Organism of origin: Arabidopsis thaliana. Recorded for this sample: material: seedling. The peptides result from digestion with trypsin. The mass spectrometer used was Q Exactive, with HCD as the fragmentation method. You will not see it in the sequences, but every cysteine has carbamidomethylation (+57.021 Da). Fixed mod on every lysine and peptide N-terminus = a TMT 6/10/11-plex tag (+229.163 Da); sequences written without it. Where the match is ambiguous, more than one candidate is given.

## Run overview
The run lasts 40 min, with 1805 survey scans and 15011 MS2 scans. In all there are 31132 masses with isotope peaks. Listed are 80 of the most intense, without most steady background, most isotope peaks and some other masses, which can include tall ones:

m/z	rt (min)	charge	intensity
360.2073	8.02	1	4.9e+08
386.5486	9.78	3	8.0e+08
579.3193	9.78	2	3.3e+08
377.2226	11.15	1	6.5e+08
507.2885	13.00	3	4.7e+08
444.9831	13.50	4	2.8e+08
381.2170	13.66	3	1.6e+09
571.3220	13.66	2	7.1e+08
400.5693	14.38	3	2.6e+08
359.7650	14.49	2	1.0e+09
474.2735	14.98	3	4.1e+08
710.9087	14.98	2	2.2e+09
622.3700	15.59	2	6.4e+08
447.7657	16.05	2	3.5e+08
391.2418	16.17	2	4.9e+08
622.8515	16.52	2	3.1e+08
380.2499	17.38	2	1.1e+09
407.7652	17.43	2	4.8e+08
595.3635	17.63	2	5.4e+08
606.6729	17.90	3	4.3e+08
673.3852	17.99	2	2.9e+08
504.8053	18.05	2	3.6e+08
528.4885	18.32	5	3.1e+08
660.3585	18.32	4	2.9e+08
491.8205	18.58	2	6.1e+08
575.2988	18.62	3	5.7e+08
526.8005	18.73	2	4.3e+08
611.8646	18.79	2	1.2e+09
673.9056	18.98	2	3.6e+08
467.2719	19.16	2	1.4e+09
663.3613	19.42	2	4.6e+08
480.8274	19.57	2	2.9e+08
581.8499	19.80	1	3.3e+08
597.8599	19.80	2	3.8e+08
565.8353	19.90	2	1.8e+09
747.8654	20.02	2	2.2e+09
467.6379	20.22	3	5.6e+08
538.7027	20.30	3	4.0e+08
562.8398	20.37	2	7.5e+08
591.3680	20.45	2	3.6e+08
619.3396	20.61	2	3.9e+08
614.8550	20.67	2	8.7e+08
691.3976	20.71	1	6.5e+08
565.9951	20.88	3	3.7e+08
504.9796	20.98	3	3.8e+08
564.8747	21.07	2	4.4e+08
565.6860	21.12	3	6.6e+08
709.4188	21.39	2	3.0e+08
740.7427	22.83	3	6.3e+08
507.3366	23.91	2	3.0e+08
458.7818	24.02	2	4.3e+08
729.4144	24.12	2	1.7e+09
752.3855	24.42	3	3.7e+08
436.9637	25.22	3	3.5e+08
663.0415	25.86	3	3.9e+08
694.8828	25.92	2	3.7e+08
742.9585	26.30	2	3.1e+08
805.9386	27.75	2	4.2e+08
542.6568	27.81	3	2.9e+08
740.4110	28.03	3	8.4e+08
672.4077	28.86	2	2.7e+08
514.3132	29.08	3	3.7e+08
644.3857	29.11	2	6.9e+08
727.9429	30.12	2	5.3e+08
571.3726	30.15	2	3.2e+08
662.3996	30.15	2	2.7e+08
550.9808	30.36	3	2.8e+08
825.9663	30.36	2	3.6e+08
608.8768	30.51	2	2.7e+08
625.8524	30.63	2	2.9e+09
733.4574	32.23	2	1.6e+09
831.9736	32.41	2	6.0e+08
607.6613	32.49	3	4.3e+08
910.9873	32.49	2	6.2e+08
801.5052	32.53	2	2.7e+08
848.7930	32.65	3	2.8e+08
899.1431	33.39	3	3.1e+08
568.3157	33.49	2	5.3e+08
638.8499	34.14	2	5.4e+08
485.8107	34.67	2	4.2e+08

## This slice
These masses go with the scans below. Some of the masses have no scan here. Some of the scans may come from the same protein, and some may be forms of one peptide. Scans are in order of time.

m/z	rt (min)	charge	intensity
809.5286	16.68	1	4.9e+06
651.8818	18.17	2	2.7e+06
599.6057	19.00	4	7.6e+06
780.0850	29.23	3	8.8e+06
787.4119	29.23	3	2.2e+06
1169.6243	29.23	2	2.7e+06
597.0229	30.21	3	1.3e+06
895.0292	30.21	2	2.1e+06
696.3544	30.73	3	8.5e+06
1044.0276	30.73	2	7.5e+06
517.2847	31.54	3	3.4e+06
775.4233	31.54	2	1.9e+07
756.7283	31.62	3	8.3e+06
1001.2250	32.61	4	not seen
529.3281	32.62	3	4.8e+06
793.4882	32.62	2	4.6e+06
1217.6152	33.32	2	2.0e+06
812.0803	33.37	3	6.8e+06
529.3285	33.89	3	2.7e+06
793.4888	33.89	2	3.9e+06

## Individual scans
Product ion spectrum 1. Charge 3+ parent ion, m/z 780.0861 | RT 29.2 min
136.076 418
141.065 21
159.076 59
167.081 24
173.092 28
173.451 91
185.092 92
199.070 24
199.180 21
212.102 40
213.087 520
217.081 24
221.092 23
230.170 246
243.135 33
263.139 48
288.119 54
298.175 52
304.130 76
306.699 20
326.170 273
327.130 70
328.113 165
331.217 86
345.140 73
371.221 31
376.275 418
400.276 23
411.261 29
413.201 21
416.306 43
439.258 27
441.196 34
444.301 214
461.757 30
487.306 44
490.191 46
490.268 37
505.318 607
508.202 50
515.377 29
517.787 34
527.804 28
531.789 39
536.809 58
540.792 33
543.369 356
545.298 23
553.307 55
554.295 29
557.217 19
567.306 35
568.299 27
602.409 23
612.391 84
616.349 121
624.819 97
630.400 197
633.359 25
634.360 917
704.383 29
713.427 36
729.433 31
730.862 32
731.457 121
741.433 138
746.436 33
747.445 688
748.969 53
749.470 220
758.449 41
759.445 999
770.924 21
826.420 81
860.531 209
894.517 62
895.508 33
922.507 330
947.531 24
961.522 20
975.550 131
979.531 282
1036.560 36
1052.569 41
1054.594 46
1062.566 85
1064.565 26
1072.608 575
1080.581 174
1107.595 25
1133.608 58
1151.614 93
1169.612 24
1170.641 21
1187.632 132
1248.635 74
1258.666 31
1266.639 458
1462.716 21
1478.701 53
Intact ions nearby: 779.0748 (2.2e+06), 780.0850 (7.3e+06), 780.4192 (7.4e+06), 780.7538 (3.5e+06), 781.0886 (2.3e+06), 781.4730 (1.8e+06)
Peak labels:
mz,ion
136.08,immonium Y
141.07,GT-H2O internal
159.08,GT internal
173.09,TA internal
185.09,DP-CO internal
199.07,SE-H2O internal
213.09,DP internal
217.08,SE internal
221.09,YG internal
230.17,tag ion
243.14,LE internal
288.12,TAD internal
326.17,PDL internal
328.11,DPD internal
331.22,b1
345.14,GTAD internal
376.28,y1
416.31,a2
439.26,PDLL internal
441.20,DPDL internal
444.30,b2
487.31,y2-H2O
505.32,y2
515.38,a3
527.80,y7-H2O++
536.81,y7++
543.37,b3
568.30,PDLLE internal
602.41,a4
612.39,b4-H2O
616.35,y3-H2O
630.40,b4
634.36,y3
729.43,y4-H2O
741.43,b5-H2O
747.45,y4
759.45,b5
860.53,y5
894.52,a6
922.51,b6
961.52,b7-H2O
975.55,y6
979.53,b7
1054.59,y7-H2O
1062.57,b8-H2O
1072.61,y7
1080.58,b8
1133.61,b9-H2O
1151.61,b9
1187.63,y8
1248.64,b10-H2O
1258.67,y9
1266.64,b10
Match: TIVSEYGTADPDLLEEK (99%)
From: Alpha-glucan phosphorylase 1 (PHS1, Q9LIB2)

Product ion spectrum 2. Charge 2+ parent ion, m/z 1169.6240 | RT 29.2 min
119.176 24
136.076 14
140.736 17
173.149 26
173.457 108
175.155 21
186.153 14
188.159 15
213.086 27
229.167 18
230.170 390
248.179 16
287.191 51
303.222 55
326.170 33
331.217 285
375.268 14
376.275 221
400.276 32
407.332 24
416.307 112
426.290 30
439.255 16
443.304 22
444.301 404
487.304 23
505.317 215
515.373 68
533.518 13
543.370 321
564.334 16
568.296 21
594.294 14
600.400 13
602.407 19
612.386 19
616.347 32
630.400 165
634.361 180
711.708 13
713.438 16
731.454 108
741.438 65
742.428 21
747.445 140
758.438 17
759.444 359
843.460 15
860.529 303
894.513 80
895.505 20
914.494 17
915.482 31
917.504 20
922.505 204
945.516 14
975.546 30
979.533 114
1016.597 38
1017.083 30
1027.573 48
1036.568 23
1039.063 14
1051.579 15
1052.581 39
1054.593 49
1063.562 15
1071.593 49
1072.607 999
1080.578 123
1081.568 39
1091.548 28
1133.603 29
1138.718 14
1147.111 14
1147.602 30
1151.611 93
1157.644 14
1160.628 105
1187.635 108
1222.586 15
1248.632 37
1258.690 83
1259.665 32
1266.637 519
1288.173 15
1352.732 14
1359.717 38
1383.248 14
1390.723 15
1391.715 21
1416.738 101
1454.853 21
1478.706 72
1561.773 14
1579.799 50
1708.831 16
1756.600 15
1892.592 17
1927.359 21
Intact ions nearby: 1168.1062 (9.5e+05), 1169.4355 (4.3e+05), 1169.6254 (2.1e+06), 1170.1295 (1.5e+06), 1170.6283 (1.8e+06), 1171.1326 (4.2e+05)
The same neutral mass as scan 1, in a different charge state and at about the same time. Shared peaks include scan 1's y1, y2, y3, y4, y5, y6, y7 and y8.
Peak labels:
mz,ion
136.08,immonium Y
213.09,DP internal
230.17,tag ion
303.22,a1
326.17,PDL internal
331.22,b1
376.28,y1
416.31,a2
426.29,b2-H2O
439.26,PDLL internal
444.30,b2
487.30,y2-H2O
505.32,y2
515.37,a3
543.37,b3
568.30,PDLLE internal
602.41,a4
612.39,b4-H2O
616.35,y3-H2O
630.40,b4
634.36,y3
741.44,b5-H2O
747.45,y4
759.44,b5
860.53,y5
894.51,a6
922.51,b6
975.55,y6
979.53,b7
1052.58,a8
1054.59,y7-H2O
1072.61,y7
1080.58,b8
1133.60,b9-H2O
1151.61,b9
1187.64,y8
1248.63,b10-H2O
1266.64,b10
1359.72,y10
1416.74,y11
1478.71,b12
1579.80,y12
1708.83,y13
Match: TIVSEYGTADPDLLEEK (99%)
From: Alpha-glucan phosphorylase 1 (PHS1, Q9LIB2)

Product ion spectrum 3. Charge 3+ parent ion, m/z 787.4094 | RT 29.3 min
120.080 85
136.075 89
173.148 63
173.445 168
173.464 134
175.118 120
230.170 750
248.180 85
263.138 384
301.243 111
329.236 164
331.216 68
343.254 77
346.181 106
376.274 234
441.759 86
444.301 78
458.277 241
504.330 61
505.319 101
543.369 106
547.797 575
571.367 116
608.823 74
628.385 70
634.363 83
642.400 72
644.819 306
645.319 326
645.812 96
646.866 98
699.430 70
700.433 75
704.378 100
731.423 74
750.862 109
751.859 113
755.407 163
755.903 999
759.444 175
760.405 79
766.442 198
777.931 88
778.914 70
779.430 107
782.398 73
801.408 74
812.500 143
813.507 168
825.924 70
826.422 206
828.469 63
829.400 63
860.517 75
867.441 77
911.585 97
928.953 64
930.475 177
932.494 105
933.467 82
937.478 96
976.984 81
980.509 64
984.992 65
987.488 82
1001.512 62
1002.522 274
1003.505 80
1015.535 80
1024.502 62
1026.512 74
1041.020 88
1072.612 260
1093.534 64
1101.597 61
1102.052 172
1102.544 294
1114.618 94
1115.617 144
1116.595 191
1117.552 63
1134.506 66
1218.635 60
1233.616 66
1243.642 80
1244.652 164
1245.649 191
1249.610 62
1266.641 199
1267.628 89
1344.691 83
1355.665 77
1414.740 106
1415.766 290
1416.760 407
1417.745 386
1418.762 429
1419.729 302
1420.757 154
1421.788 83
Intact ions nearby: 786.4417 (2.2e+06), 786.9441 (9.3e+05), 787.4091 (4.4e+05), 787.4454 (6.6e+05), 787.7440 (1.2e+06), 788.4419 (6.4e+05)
Peak labels: -
Match: unknown

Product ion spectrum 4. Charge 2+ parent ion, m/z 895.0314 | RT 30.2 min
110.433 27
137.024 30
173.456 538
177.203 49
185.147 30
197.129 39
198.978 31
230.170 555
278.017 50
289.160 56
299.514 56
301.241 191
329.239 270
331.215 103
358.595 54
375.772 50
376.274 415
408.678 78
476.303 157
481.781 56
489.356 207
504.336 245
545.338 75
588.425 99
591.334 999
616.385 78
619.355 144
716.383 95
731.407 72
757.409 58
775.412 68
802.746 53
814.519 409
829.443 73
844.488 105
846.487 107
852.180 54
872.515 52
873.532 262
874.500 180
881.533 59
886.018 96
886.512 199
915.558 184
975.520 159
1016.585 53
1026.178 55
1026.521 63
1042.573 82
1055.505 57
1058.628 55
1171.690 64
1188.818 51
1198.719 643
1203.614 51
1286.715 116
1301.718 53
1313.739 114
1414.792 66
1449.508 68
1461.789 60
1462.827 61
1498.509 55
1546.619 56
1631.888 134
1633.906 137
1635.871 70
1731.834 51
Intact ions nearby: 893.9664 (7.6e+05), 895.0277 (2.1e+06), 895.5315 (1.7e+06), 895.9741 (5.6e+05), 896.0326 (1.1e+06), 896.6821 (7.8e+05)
Peak labels:
mz,ion
230.17,tag ion
301.24,a1
329.24,b1
376.27,y1
476.30,b2
489.36,y2
588.43,y3
591.33,b3
757.41,b5-H2O
775.41,b5
814.52,y5
886.02,parent-H2O++
886.51,parent-NH3++
915.56,y6
975.52,b7
1198.72,y9
1313.74,y10
Match: VFDPSVTPEVLK (99%)
From: Inositol phosphorylceramide glucuronosyltransferase 1 (IPUT1, Q8GWB7)

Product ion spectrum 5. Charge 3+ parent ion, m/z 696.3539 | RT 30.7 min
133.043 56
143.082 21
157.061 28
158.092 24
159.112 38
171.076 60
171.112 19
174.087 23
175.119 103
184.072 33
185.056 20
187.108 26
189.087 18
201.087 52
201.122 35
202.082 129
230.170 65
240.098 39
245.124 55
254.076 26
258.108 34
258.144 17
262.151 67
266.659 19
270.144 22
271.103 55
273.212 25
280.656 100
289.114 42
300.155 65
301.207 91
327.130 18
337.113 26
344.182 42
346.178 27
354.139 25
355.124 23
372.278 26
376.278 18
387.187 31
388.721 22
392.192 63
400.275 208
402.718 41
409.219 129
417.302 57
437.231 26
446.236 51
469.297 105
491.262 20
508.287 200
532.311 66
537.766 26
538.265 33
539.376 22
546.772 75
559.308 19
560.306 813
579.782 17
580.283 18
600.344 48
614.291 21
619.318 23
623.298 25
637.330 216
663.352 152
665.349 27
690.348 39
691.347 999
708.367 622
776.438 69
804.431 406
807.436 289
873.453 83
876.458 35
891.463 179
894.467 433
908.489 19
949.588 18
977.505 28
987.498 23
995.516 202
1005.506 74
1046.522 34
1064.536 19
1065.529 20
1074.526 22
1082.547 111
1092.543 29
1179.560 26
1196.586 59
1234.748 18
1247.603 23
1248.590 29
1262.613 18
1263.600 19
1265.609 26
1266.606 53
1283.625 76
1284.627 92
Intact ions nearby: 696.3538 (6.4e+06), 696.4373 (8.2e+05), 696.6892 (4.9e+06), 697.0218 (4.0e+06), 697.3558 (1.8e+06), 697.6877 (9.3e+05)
Peak labels:
mz,ion
133.04,immonium C(cam)
158.09,y1-NH3
159.11,SV-CO internal
171.08,ST-H2O internal
171.11,VA internal
174.09,SN-CO internal
175.12,y1
184.07,SN-H2O internal
187.11,SV internal
189.09,ST internal
201.09,AE internal
201.12,IS internal
202.08,SN internal
230.17,tag ion
245.12,y2-NH3
258.14,SVA internal
262.15,y2
271.10,SNS-H2O internal
273.21,a1
289.11,SNS internal
300.16,VAE internal
301.21,b1
346.18,y6-NH3++
372.28,a2
387.19,SVAE internal
392.19,y3-NH3
400.28,b2
409.22,y3
491.26,y4-NH3
508.29,y4
532.31,a3
560.31,b3
619.32,y5-H2O
637.33,y5
663.35,a4
690.35,parent-H2O+++
691.35,b4
708.37,y6
776.44,a5
804.43,b5
807.44,y7
873.45,b6-H2O
876.46,y8-H2O
891.46,b6
894.47,y8
977.51,y9-H2O
987.50,b7-H2O
995.52,y9
1005.51,b7
1064.54,y10-H2O
1065.53,y10-NH3
1074.53,b8-H2O
1082.55,y10
1092.54,b8
1179.56,y11-NH3
1196.59,y11
1262.61,b10-H2O
1263.60,b10-NH3
1265.61,y12-H2O
1266.61,y12-NH3
1283.63,y12
1284.63,y12 isotope
Match: AVCMISNSTSVAEVFSR (99%)
From: Tubulin alpha-2 chain (TUBA2, B9DGT7) (or a close relative)

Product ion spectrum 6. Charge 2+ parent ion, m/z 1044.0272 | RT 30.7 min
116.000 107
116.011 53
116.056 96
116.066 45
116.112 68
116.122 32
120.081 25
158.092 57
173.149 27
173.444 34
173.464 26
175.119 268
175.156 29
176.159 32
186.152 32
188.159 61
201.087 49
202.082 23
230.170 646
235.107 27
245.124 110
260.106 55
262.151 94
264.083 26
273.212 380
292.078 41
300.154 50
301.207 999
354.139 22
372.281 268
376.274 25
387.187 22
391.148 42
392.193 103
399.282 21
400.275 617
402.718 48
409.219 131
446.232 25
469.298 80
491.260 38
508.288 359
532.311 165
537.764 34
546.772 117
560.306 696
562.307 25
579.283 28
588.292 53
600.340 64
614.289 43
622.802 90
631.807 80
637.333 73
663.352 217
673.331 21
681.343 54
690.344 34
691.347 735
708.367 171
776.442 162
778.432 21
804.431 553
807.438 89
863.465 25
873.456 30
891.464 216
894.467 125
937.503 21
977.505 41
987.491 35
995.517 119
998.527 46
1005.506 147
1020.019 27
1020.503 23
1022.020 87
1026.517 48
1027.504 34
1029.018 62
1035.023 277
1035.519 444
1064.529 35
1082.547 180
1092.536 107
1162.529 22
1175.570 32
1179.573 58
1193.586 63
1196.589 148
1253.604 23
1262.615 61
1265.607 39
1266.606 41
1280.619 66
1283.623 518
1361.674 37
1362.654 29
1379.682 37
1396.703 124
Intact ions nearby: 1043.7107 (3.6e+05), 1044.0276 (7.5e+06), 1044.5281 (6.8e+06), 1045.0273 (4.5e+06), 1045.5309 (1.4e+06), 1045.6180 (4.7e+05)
Same neutral mass as scan 5, at another charge and at about the same time. The peaks in common include that scan's y5, y6, y7, y8, y9, y10, y11 and y12.
Peak labels:
mz,ion
120.08,immonium F
158.09,y1-NH3
175.12,y1
201.09,AE internal
202.08,SN internal
230.17,tag ion
235.11,FS internal
245.12,y2-NH3
260.11,VC internal
262.15,y2
264.08,CM-CO internal
273.21,a1
292.08,CM internal
300.15,VAE internal
301.21,b1
372.28,a2
387.19,SVAE internal
391.15,VCM internal
392.19,y3-NH3
400.28,b2
409.22,y3
491.26,y4-NH3
508.29,y4
532.31,a3
560.31,b3
637.33,y5
663.35,a4
673.33,b4-H2O
691.35,b4
708.37,y6
776.44,a5
804.43,b5
807.44,y7
863.47,a6
873.46,b6-H2O
891.46,b6
894.47,y8
977.51,y9-H2O
987.49,b7-H2O
995.52,y9
1005.51,b7
1035.02,parent-H2O++
1035.52,parent-NH3++
1064.53,y10-H2O
1082.55,y10
1092.54,b8
1175.57,b9-H2O
1179.57,y11-NH3
1193.59,b9
1196.59,y11
1262.62,b10-H2O
1265.61,y12-H2O
1266.61,y12-NH3
1280.62,b10
1283.62,y12
1361.67,b11-H2O
1362.65,b11-NH3
1379.68,b11
1396.70,y13
Match: AVCMISNSTSVAEVFSR (99%)
From: Tubulin alpha-2 chain (TUBA2, B9DGT7) (or a close relative)

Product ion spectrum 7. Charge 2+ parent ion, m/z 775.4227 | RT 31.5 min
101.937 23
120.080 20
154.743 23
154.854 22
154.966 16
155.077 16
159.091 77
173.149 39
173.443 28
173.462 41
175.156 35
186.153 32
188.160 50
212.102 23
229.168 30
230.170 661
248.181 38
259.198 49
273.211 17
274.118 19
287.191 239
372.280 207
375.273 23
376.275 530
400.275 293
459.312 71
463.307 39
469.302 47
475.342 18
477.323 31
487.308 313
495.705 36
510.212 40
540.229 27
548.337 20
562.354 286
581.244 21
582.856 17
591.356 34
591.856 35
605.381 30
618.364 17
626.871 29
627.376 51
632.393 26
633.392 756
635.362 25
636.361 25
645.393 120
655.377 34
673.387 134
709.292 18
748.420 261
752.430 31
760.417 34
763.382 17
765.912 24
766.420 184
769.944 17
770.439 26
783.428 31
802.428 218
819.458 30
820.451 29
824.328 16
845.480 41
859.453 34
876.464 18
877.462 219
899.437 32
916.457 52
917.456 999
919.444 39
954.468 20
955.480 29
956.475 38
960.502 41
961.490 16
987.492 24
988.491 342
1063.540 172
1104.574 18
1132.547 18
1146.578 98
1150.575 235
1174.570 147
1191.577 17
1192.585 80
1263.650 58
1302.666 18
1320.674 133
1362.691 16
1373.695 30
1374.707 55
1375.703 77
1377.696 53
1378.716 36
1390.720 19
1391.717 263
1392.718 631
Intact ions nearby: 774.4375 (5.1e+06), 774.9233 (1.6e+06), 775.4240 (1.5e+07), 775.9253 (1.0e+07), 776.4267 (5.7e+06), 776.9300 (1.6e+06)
Peak labels:
mz,ion
159.09,immonium W
230.17,tag ion
259.20,a1
274.12,SW internal
287.19,b1
372.28,a2
376.28,y1
400.28,b2
459.31,a3
469.30,b3-H2O
487.31,b3
562.35,y2
633.39,y3
645.39,a4
655.38,b4-H2O
673.39,b4
748.42,y4
766.42,parent-H2O++
802.43,b5
859.45,y5-H2O
877.46,y5
899.44,b6-H2O
917.46,b6
960.50,a7
988.49,b7
1063.54,y6
1146.58,a8
1150.58,y7
1174.57,b8
1263.65,y8
Match: GLSWEDAWK (99%)
From: Alpha-glucan phosphorylase 1 (PHS1, Q9LIB2)

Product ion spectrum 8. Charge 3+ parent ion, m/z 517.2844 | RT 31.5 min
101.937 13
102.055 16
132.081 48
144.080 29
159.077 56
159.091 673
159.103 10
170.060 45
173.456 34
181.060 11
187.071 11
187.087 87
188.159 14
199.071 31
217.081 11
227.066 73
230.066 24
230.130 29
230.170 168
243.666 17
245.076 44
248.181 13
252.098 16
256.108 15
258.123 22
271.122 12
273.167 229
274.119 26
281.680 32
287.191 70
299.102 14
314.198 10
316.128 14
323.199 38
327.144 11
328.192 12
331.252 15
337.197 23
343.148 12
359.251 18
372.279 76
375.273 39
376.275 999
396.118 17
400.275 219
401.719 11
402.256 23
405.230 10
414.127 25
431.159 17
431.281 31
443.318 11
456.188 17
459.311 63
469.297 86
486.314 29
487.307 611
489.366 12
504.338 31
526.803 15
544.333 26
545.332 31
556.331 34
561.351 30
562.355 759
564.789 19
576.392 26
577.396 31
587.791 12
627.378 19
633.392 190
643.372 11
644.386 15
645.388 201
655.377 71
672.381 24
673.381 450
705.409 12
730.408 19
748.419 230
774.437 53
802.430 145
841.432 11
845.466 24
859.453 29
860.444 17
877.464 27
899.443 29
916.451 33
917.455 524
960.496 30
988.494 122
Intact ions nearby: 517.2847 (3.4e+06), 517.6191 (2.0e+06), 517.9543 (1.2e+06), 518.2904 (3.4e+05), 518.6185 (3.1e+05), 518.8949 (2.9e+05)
Same neutral mass as scan 7, in a different charge state and at about the same time. Recurring here: scan 7's b5, b6, b7, y1, y2, y3, y4 and y5.
Peak labels:
mz,ion
102.06,immonium E
159.08,DA-CO internal
159.09,immonium W
187.07,DA internal
217.08,ED-CO internal
227.07,ED-H2O internal
230.13,AW-CO internal
230.17,tag ion
245.08,ED internal
256.11,SW-H2O internal
258.12,AW internal
273.17,y2-NH3++
274.12,SW internal
281.68,y2++
287.19,b1
316.13,WE internal
359.25,y1-NH3
372.28,a2
376.28,y1
400.28,b2
431.16,WED internal
459.31,a3
469.30,b3-H2O
487.31,b3
545.33,y2-NH3
562.36,y2
633.39,y3
645.39,a4
655.38,b4-H2O
673.38,b4
730.41,y4-H2O
748.42,y4
774.44,a5
802.43,b5
859.45,y5-H2O
877.46,y5
899.44,b6-H2O
917.46,b6
960.50,a7
988.49,b7
Match: GLSWEDAWK (99%)
From: Alpha-glucan phosphorylase 1 (PHS1, Q9LIB2)

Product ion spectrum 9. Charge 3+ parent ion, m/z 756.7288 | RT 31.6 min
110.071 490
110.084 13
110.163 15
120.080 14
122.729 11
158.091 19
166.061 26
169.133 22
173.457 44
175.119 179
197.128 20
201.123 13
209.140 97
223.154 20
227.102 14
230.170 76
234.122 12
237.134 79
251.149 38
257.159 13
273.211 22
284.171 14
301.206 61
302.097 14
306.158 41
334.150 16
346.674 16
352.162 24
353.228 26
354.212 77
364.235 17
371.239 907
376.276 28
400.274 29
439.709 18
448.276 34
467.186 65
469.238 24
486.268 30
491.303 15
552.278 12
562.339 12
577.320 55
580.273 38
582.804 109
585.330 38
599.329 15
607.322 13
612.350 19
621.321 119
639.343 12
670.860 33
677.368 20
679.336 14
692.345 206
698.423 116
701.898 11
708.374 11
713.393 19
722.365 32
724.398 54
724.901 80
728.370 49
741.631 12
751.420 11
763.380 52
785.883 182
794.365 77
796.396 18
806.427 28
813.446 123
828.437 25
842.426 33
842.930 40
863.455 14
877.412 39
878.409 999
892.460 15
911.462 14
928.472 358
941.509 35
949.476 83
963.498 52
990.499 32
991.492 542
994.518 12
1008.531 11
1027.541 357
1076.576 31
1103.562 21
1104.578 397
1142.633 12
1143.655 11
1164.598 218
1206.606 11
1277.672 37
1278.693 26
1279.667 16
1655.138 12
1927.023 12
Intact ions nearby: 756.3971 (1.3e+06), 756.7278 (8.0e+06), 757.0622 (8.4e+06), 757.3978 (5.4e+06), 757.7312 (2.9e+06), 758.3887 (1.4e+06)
Peak labels:
mz,ion
110.07,immonium H
120.08,immonium F
158.09,y1-NH3
169.13,PV-CO internal
175.12,y1
197.13,PV internal
209.14,HV-CO internal
223.15,IH-CO internal
230.17,tag ion
237.13,HV internal
251.15,IH internal
257.16,y2-NH3
273.21,a1
301.21,b1
302.10,DAD internal
352.16,HVD internal
353.23,y3-H2O
354.21,y3-NH3
364.24,IIH internal
371.24,y3
448.28,b2
467.19,HVDD internal
469.24,y4-NH3
486.27,y4
577.32,b3
582.80,y10++
585.33,y5
621.32,b9++
639.34,y11++
670.86,b10++
692.35,b4
698.42,y6
728.37,b11++
763.38,b5
785.88,b12++
813.45,y7
842.43,b13++
842.93,b13++ isotope
878.41,b6
928.47,y8
949.48,b15++
963.50,a7
991.49,b7
1027.54,y9
1076.58,a8
1104.58,b8
1164.60,y10
Match: AFEDADIIHVDDIVDPVR (99%)
From: Obg-like ATPase 1 (YchF1, Q9SA73)

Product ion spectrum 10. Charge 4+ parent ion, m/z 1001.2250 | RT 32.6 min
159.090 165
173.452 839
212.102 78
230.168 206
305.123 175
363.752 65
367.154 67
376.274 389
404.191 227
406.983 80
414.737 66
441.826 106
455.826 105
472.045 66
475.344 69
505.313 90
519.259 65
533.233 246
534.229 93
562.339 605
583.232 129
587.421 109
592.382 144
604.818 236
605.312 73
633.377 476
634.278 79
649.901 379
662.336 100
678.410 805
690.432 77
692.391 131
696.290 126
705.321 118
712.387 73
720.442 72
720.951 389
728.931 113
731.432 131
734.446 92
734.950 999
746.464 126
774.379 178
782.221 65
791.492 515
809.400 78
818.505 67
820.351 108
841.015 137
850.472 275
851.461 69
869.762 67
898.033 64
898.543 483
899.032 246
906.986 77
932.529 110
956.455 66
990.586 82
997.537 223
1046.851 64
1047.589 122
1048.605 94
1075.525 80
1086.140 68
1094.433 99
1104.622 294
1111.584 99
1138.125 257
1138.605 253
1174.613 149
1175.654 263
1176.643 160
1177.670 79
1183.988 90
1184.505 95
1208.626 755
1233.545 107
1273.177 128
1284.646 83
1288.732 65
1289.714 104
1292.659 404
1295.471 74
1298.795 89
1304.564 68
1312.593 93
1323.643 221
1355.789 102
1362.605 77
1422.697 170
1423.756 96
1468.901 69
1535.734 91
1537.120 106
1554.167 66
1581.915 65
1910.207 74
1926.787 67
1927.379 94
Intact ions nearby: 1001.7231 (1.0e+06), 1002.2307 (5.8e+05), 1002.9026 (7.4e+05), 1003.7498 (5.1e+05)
Peak labels: -
Match: not identified

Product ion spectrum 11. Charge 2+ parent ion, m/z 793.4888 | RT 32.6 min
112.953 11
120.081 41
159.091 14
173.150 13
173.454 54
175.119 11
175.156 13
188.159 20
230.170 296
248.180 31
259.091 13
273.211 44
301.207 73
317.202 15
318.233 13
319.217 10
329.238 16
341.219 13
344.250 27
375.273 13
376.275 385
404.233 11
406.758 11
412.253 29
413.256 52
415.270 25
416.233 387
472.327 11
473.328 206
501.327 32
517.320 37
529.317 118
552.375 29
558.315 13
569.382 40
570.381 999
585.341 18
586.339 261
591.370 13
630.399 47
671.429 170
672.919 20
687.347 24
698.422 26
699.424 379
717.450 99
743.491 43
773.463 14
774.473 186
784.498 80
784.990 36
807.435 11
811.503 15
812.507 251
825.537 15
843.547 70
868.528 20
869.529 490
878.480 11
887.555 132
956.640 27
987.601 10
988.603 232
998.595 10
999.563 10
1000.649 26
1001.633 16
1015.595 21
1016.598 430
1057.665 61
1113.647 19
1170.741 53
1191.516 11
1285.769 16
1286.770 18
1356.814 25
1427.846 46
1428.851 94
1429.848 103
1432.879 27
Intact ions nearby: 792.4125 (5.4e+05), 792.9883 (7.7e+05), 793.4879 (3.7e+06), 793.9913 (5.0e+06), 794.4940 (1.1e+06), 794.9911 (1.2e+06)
Peak labels:
mz,ion
120.08,immonium F
230.17,tag ion
273.21,a1
301.21,b1
341.22,GLLG internal
376.28,y1
416.23,b2
473.33,y2
501.33,a3
529.32,b3
570.38,y3
586.34,b4
671.43,a5
699.42,b5
717.45,y4
774.47,y5
812.51,b6
869.53,b7
887.56,y6
988.60,a8
998.60,b8-H2O
1016.60,b8
1057.67,y8
1113.65,b9
1170.74,y9
1285.77,y10
1286.77,y10 isotope
Match: ADLGLLGFPPK (99%)
From: Protein LPA3 (LPA3, Q8H0W0)
Probable co-eluting peptide: SSIILPLSGLK (2+), giving b2 404.23, b3 517.32, b4 630.40, y6 843.55, y7 956.64

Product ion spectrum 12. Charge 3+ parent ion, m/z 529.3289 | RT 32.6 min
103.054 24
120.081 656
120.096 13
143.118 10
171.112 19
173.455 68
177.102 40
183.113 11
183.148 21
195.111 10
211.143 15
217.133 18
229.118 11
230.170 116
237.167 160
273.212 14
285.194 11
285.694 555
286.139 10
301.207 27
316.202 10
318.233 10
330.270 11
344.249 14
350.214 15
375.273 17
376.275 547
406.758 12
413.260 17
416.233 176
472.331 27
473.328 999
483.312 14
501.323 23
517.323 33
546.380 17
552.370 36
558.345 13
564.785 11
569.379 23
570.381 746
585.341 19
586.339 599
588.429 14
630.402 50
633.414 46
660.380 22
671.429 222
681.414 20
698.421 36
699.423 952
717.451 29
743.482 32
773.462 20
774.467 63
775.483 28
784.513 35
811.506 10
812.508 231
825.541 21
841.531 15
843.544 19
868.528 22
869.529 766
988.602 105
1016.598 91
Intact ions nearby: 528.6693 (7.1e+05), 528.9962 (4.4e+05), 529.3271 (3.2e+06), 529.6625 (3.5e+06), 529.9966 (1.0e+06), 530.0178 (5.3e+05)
The same neutral mass as scan 11, in a different charge state and at about the same time. Recurring here: scan 11's b6, b7, b8, y1, y2, y3, y4 and y5.
Peak labels:
mz,ion
120.08,immonium F
143.12,LG-CO internal
171.11,LG internal
195.11,PP internal
229.12,DL internal
230.17,tag ion
237.17,y2++
273.21,a1
285.69,y3++
286.14,DLG internal
301.21,b1
376.28,y1
416.23,b2
473.33,y2
501.32,a3
552.37,y3-H2O
558.35,a4
570.38,y3
586.34,b4
671.43,a5
681.41,b5-H2O
699.42,b5
717.45,y4
774.47,y5
784.51,a6
812.51,b6
841.53,a7
869.53,b7
988.60,a8
1016.60,b8
Match: ADLGLLGFPPK (99%)
From: Protein LPA3 (LPA3, Q8H0W0)
Probable co-eluting peptide: SSIILPLSGLK (3+), giving y3 546.38, b4 630.40, y4 633.41, b5 743.48, y6 843.54

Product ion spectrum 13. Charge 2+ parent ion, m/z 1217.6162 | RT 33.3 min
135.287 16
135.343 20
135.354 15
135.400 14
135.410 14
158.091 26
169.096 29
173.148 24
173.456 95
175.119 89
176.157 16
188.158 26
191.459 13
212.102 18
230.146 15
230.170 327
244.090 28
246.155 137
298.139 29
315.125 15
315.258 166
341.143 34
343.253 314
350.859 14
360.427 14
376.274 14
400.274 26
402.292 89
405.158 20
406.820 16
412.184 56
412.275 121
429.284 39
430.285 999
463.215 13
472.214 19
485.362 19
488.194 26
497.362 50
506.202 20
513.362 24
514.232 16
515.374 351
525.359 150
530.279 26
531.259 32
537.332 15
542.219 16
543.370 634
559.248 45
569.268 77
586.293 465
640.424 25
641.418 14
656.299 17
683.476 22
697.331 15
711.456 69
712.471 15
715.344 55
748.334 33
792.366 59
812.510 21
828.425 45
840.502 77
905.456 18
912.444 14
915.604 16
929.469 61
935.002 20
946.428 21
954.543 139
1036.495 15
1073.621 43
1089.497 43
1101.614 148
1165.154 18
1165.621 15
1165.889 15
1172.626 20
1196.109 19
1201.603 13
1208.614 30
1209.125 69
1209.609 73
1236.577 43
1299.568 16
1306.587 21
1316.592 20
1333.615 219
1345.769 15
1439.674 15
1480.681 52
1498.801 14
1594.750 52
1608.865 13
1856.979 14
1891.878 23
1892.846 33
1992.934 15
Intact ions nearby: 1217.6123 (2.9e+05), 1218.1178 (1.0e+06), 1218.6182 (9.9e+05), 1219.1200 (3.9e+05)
Peak labels:
mz,ion
158.09,y1-NH3
169.10,PA internal
175.12,y1
212.10,PN internal
230.17,tag ion
244.09,EN internal
246.16,y2
298.14,PAE internal
315.26,a1
341.14,EPN internal
343.25,b1
402.29,a2
405.16,PFC internal
412.18,PAEN internal
412.28,b2-H2O
430.29,b2
472.21,y4-NH3
515.37,a3
525.36,b3-H2O
543.37,b3
559.25,PAENF internal
569.27,y5-NH3
586.29,y5
640.42,b4
656.30,PAENFP internal
697.33,y6-H2O
711.46,b5
715.34,y6
748.33,PFCTIE internal
812.51,a6
828.43,y7
840.50,b6
912.44,y8-NH3
929.47,y8
946.43,y16++
954.54,b7
1073.62,a8
1089.50,y9
1101.61,b8
1208.61,parent-H2O++
1209.13,parent-H2O++ isotope
1236.58,y10
1316.59,y11-NH3
1333.62,y11
1480.68,y12
1594.75,y13
1891.88,y16
Match: LSIPAENFPFCTIEPNEAR (99%)
From: Obg-like ATPase 1 (YchF1, Q9SA73)

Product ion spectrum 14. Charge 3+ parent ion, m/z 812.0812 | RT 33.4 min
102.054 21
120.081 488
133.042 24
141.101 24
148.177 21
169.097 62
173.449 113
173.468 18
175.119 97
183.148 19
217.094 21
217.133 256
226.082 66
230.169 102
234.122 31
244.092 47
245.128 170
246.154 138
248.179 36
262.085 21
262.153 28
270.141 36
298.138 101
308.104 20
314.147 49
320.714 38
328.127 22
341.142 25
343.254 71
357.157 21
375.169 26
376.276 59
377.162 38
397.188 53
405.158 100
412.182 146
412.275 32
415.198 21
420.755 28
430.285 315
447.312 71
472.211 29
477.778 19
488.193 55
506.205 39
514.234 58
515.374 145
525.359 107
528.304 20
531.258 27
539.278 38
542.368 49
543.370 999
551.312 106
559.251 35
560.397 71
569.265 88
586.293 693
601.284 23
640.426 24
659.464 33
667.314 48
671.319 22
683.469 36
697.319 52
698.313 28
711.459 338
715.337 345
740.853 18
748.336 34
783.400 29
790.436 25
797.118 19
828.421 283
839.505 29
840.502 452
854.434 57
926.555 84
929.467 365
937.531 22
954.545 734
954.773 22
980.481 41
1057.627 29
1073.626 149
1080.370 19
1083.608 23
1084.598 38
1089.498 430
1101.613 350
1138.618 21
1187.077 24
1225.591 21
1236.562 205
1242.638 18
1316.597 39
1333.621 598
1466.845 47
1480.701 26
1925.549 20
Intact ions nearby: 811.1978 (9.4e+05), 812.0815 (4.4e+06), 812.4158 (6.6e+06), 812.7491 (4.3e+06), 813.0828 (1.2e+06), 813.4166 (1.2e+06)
Same neutral mass as scan 13, at another charge and at about the same time. Shared peaks include scan 13's y2, y5, y6, y7, y8, y9, y10 and y11.
Peak labels:
mz,ion
102.05,immonium E
120.08,immonium F
133.04,immonium C(cam)
141.10,PA-CO internal
169.10,PA internal
175.12,y1
217.13,FP-CO internal
226.08,EN-H2O internal
230.17,tag ion
244.09,EN internal
245.13,FP internal
246.15,y2
262.09,CT internal
298.14,PAE internal
308.10,FC internal
343.25,b1
357.16,CTI-H2O internal
375.17,CTI internal
405.16,PFC internal
412.18,PAEN internal
412.28,b2-H2O
430.29,b2
472.21,y4-NH3
506.21,PFCT internal
515.37,a3
525.36,b3-H2O
543.37,b3
559.25,PAENF internal
569.27,y5-NH3
586.29,y5
640.43,b4
667.31,y11++
683.47,a5
697.32,y6-H2O
698.31,y6-NH3
711.46,b5
715.34,y6
740.85,y12++
748.34,PFCTIE internal
828.42,y7
840.50,b6
926.56,a7
929.47,y8
954.55,b7
1083.61,b8-H2O
1089.50,y9
1101.61,b8
1236.56,y10
1316.60,y11-NH3
1333.62,y11
Match: LSIPAENFPFCTIEPNEAR (99%)
From: Obg-like ATPase 1 (YchF1, Q9SA73)

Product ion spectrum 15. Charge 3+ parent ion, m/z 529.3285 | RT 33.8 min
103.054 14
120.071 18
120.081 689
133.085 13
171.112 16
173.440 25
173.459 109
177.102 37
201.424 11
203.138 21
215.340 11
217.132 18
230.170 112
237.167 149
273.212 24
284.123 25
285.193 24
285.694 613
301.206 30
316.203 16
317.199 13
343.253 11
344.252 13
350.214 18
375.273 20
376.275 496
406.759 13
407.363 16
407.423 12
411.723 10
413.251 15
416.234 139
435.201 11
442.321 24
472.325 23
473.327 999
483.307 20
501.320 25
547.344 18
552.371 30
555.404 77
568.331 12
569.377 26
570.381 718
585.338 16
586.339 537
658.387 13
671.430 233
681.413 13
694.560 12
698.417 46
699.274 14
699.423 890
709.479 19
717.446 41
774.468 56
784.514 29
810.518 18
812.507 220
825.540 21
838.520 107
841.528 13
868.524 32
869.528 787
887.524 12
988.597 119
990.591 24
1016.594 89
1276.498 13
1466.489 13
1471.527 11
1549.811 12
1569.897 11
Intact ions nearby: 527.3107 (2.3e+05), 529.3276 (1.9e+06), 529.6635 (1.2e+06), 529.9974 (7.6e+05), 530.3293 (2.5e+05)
The same neutral mass as scan 11, at another charge. Shared peaks include that scan's b6, b7, b8, y1, y2, y3, y4 and y5.
Peak labels:
mz,ion
120.08,immonium F
171.11,LG internal
230.17,tag ion
237.17,y2++
273.21,a1
285.69,y3++
301.21,b1
376.28,y1
416.23,b2
473.33,y2
501.32,a3
552.37,y3-H2O
568.33,b4-H2O
570.38,y3
586.34,b4
671.43,a5
681.41,b5-H2O
699.42,b5
717.45,y4
774.47,y5
784.51,a6
812.51,b6
841.53,a7
869.53,b7
988.60,a8
1016.59,b8
Match: ADLGLLGFPPK (99%)
From: Protein LPA3 (LPA3, Q8H0W0)

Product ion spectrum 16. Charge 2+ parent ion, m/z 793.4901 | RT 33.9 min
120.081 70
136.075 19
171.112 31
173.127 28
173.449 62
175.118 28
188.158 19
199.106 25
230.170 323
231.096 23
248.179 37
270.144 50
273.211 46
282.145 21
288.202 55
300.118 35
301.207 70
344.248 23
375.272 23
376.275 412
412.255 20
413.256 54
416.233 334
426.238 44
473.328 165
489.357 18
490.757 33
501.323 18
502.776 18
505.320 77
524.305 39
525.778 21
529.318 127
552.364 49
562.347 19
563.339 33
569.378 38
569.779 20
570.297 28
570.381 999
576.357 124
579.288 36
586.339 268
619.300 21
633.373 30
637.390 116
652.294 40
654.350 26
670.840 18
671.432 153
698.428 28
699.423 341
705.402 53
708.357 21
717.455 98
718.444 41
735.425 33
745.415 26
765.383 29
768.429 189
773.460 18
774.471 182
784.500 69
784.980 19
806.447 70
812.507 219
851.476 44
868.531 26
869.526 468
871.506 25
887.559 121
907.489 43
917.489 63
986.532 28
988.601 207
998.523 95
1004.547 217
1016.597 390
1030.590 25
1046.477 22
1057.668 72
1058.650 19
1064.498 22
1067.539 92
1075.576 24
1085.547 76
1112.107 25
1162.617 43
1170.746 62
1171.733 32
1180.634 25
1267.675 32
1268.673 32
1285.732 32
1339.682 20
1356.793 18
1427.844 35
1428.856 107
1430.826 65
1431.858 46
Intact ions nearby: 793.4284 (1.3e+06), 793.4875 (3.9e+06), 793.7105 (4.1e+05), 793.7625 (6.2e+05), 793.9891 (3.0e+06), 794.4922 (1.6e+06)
Same neutral mass as scan 12, in a different charge state. Shared peaks include scan 12's b6, b7, b8, y1, y2, y3, y4 and y5.
Peak labels:
mz,ion
120.08,immonium F
171.11,LG internal
230.17,tag ion
273.21,a1
301.21,b1
376.28,y1
416.23,b2
473.33,y2
501.32,a3
529.32,b3
570.38,y3
586.34,b4
671.43,a5
699.42,b5
717.46,y4
774.47,y5
784.98,parent-NH3++
812.51,b6
869.53,b7
887.56,y6
988.60,a8
1016.60,b8
1057.67,y8
1170.75,y9
Match: ADLGLLGFPPK (99%)
From: Protein LPA3 (LPA3, Q8H0W0)

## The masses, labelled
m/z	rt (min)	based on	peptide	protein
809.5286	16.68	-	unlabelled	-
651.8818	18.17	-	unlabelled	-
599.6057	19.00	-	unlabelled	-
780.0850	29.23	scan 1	TIVSEYGTADPDLLEEK	PHS1
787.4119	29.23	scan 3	unlabelled	-
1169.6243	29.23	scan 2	TIVSEYGTADPDLLEEK	PHS1
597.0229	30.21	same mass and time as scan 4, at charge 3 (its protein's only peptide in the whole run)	VFDPSVTPEVLK	IPUT1 (rests on one peptide)
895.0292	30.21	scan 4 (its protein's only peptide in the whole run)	VFDPSVTPEVLK	IPUT1 (rests on one peptide)
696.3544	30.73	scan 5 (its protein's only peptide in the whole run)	AVCMISNSTSVAEVFSR	TUBA2 (or a close relative) (rests on one peptide)
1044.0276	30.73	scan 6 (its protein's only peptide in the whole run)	AVCMISNSTSVAEVFSR	TUBA2 (or a close relative) (rests on one peptide)
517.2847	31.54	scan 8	GLSWEDAWK	PHS1
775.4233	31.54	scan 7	GLSWEDAWK	PHS1
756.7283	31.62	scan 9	AFEDADIIHVDDIVDPVR	YchF1
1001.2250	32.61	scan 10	unlabelled	-
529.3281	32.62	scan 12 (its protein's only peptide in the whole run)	ADLGLLGFPPK	LPA3 (rests on one peptide)
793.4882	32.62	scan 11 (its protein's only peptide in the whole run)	ADLGLLGFPPK	LPA3 (rests on one peptide)
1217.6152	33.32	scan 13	LSIPAENFPFCTIEPNEAR	YchF1
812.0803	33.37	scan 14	LSIPAENFPFCTIEPNEAR	YchF1
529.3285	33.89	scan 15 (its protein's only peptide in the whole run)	ADLGLLGFPPK	LPA3 (rests on one peptide)
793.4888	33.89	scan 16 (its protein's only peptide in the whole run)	ADLGLLGFPPK	LPA3 (rests on one peptide)

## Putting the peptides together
- Scans 1, 2, 7 and 8: 2 peptides of Alpha-glucan phosphorylase 1 (PHS1, Q9LIB2). These scans cover residues 424-432 and 479-495 of its 962 residues.
- Scans 9, 13 and 14: 2 peptides of Obg-like ATPase 1 (YchF1, Q9SA73). These scans cover residues 47-65 and 128-145 of its 394 residues.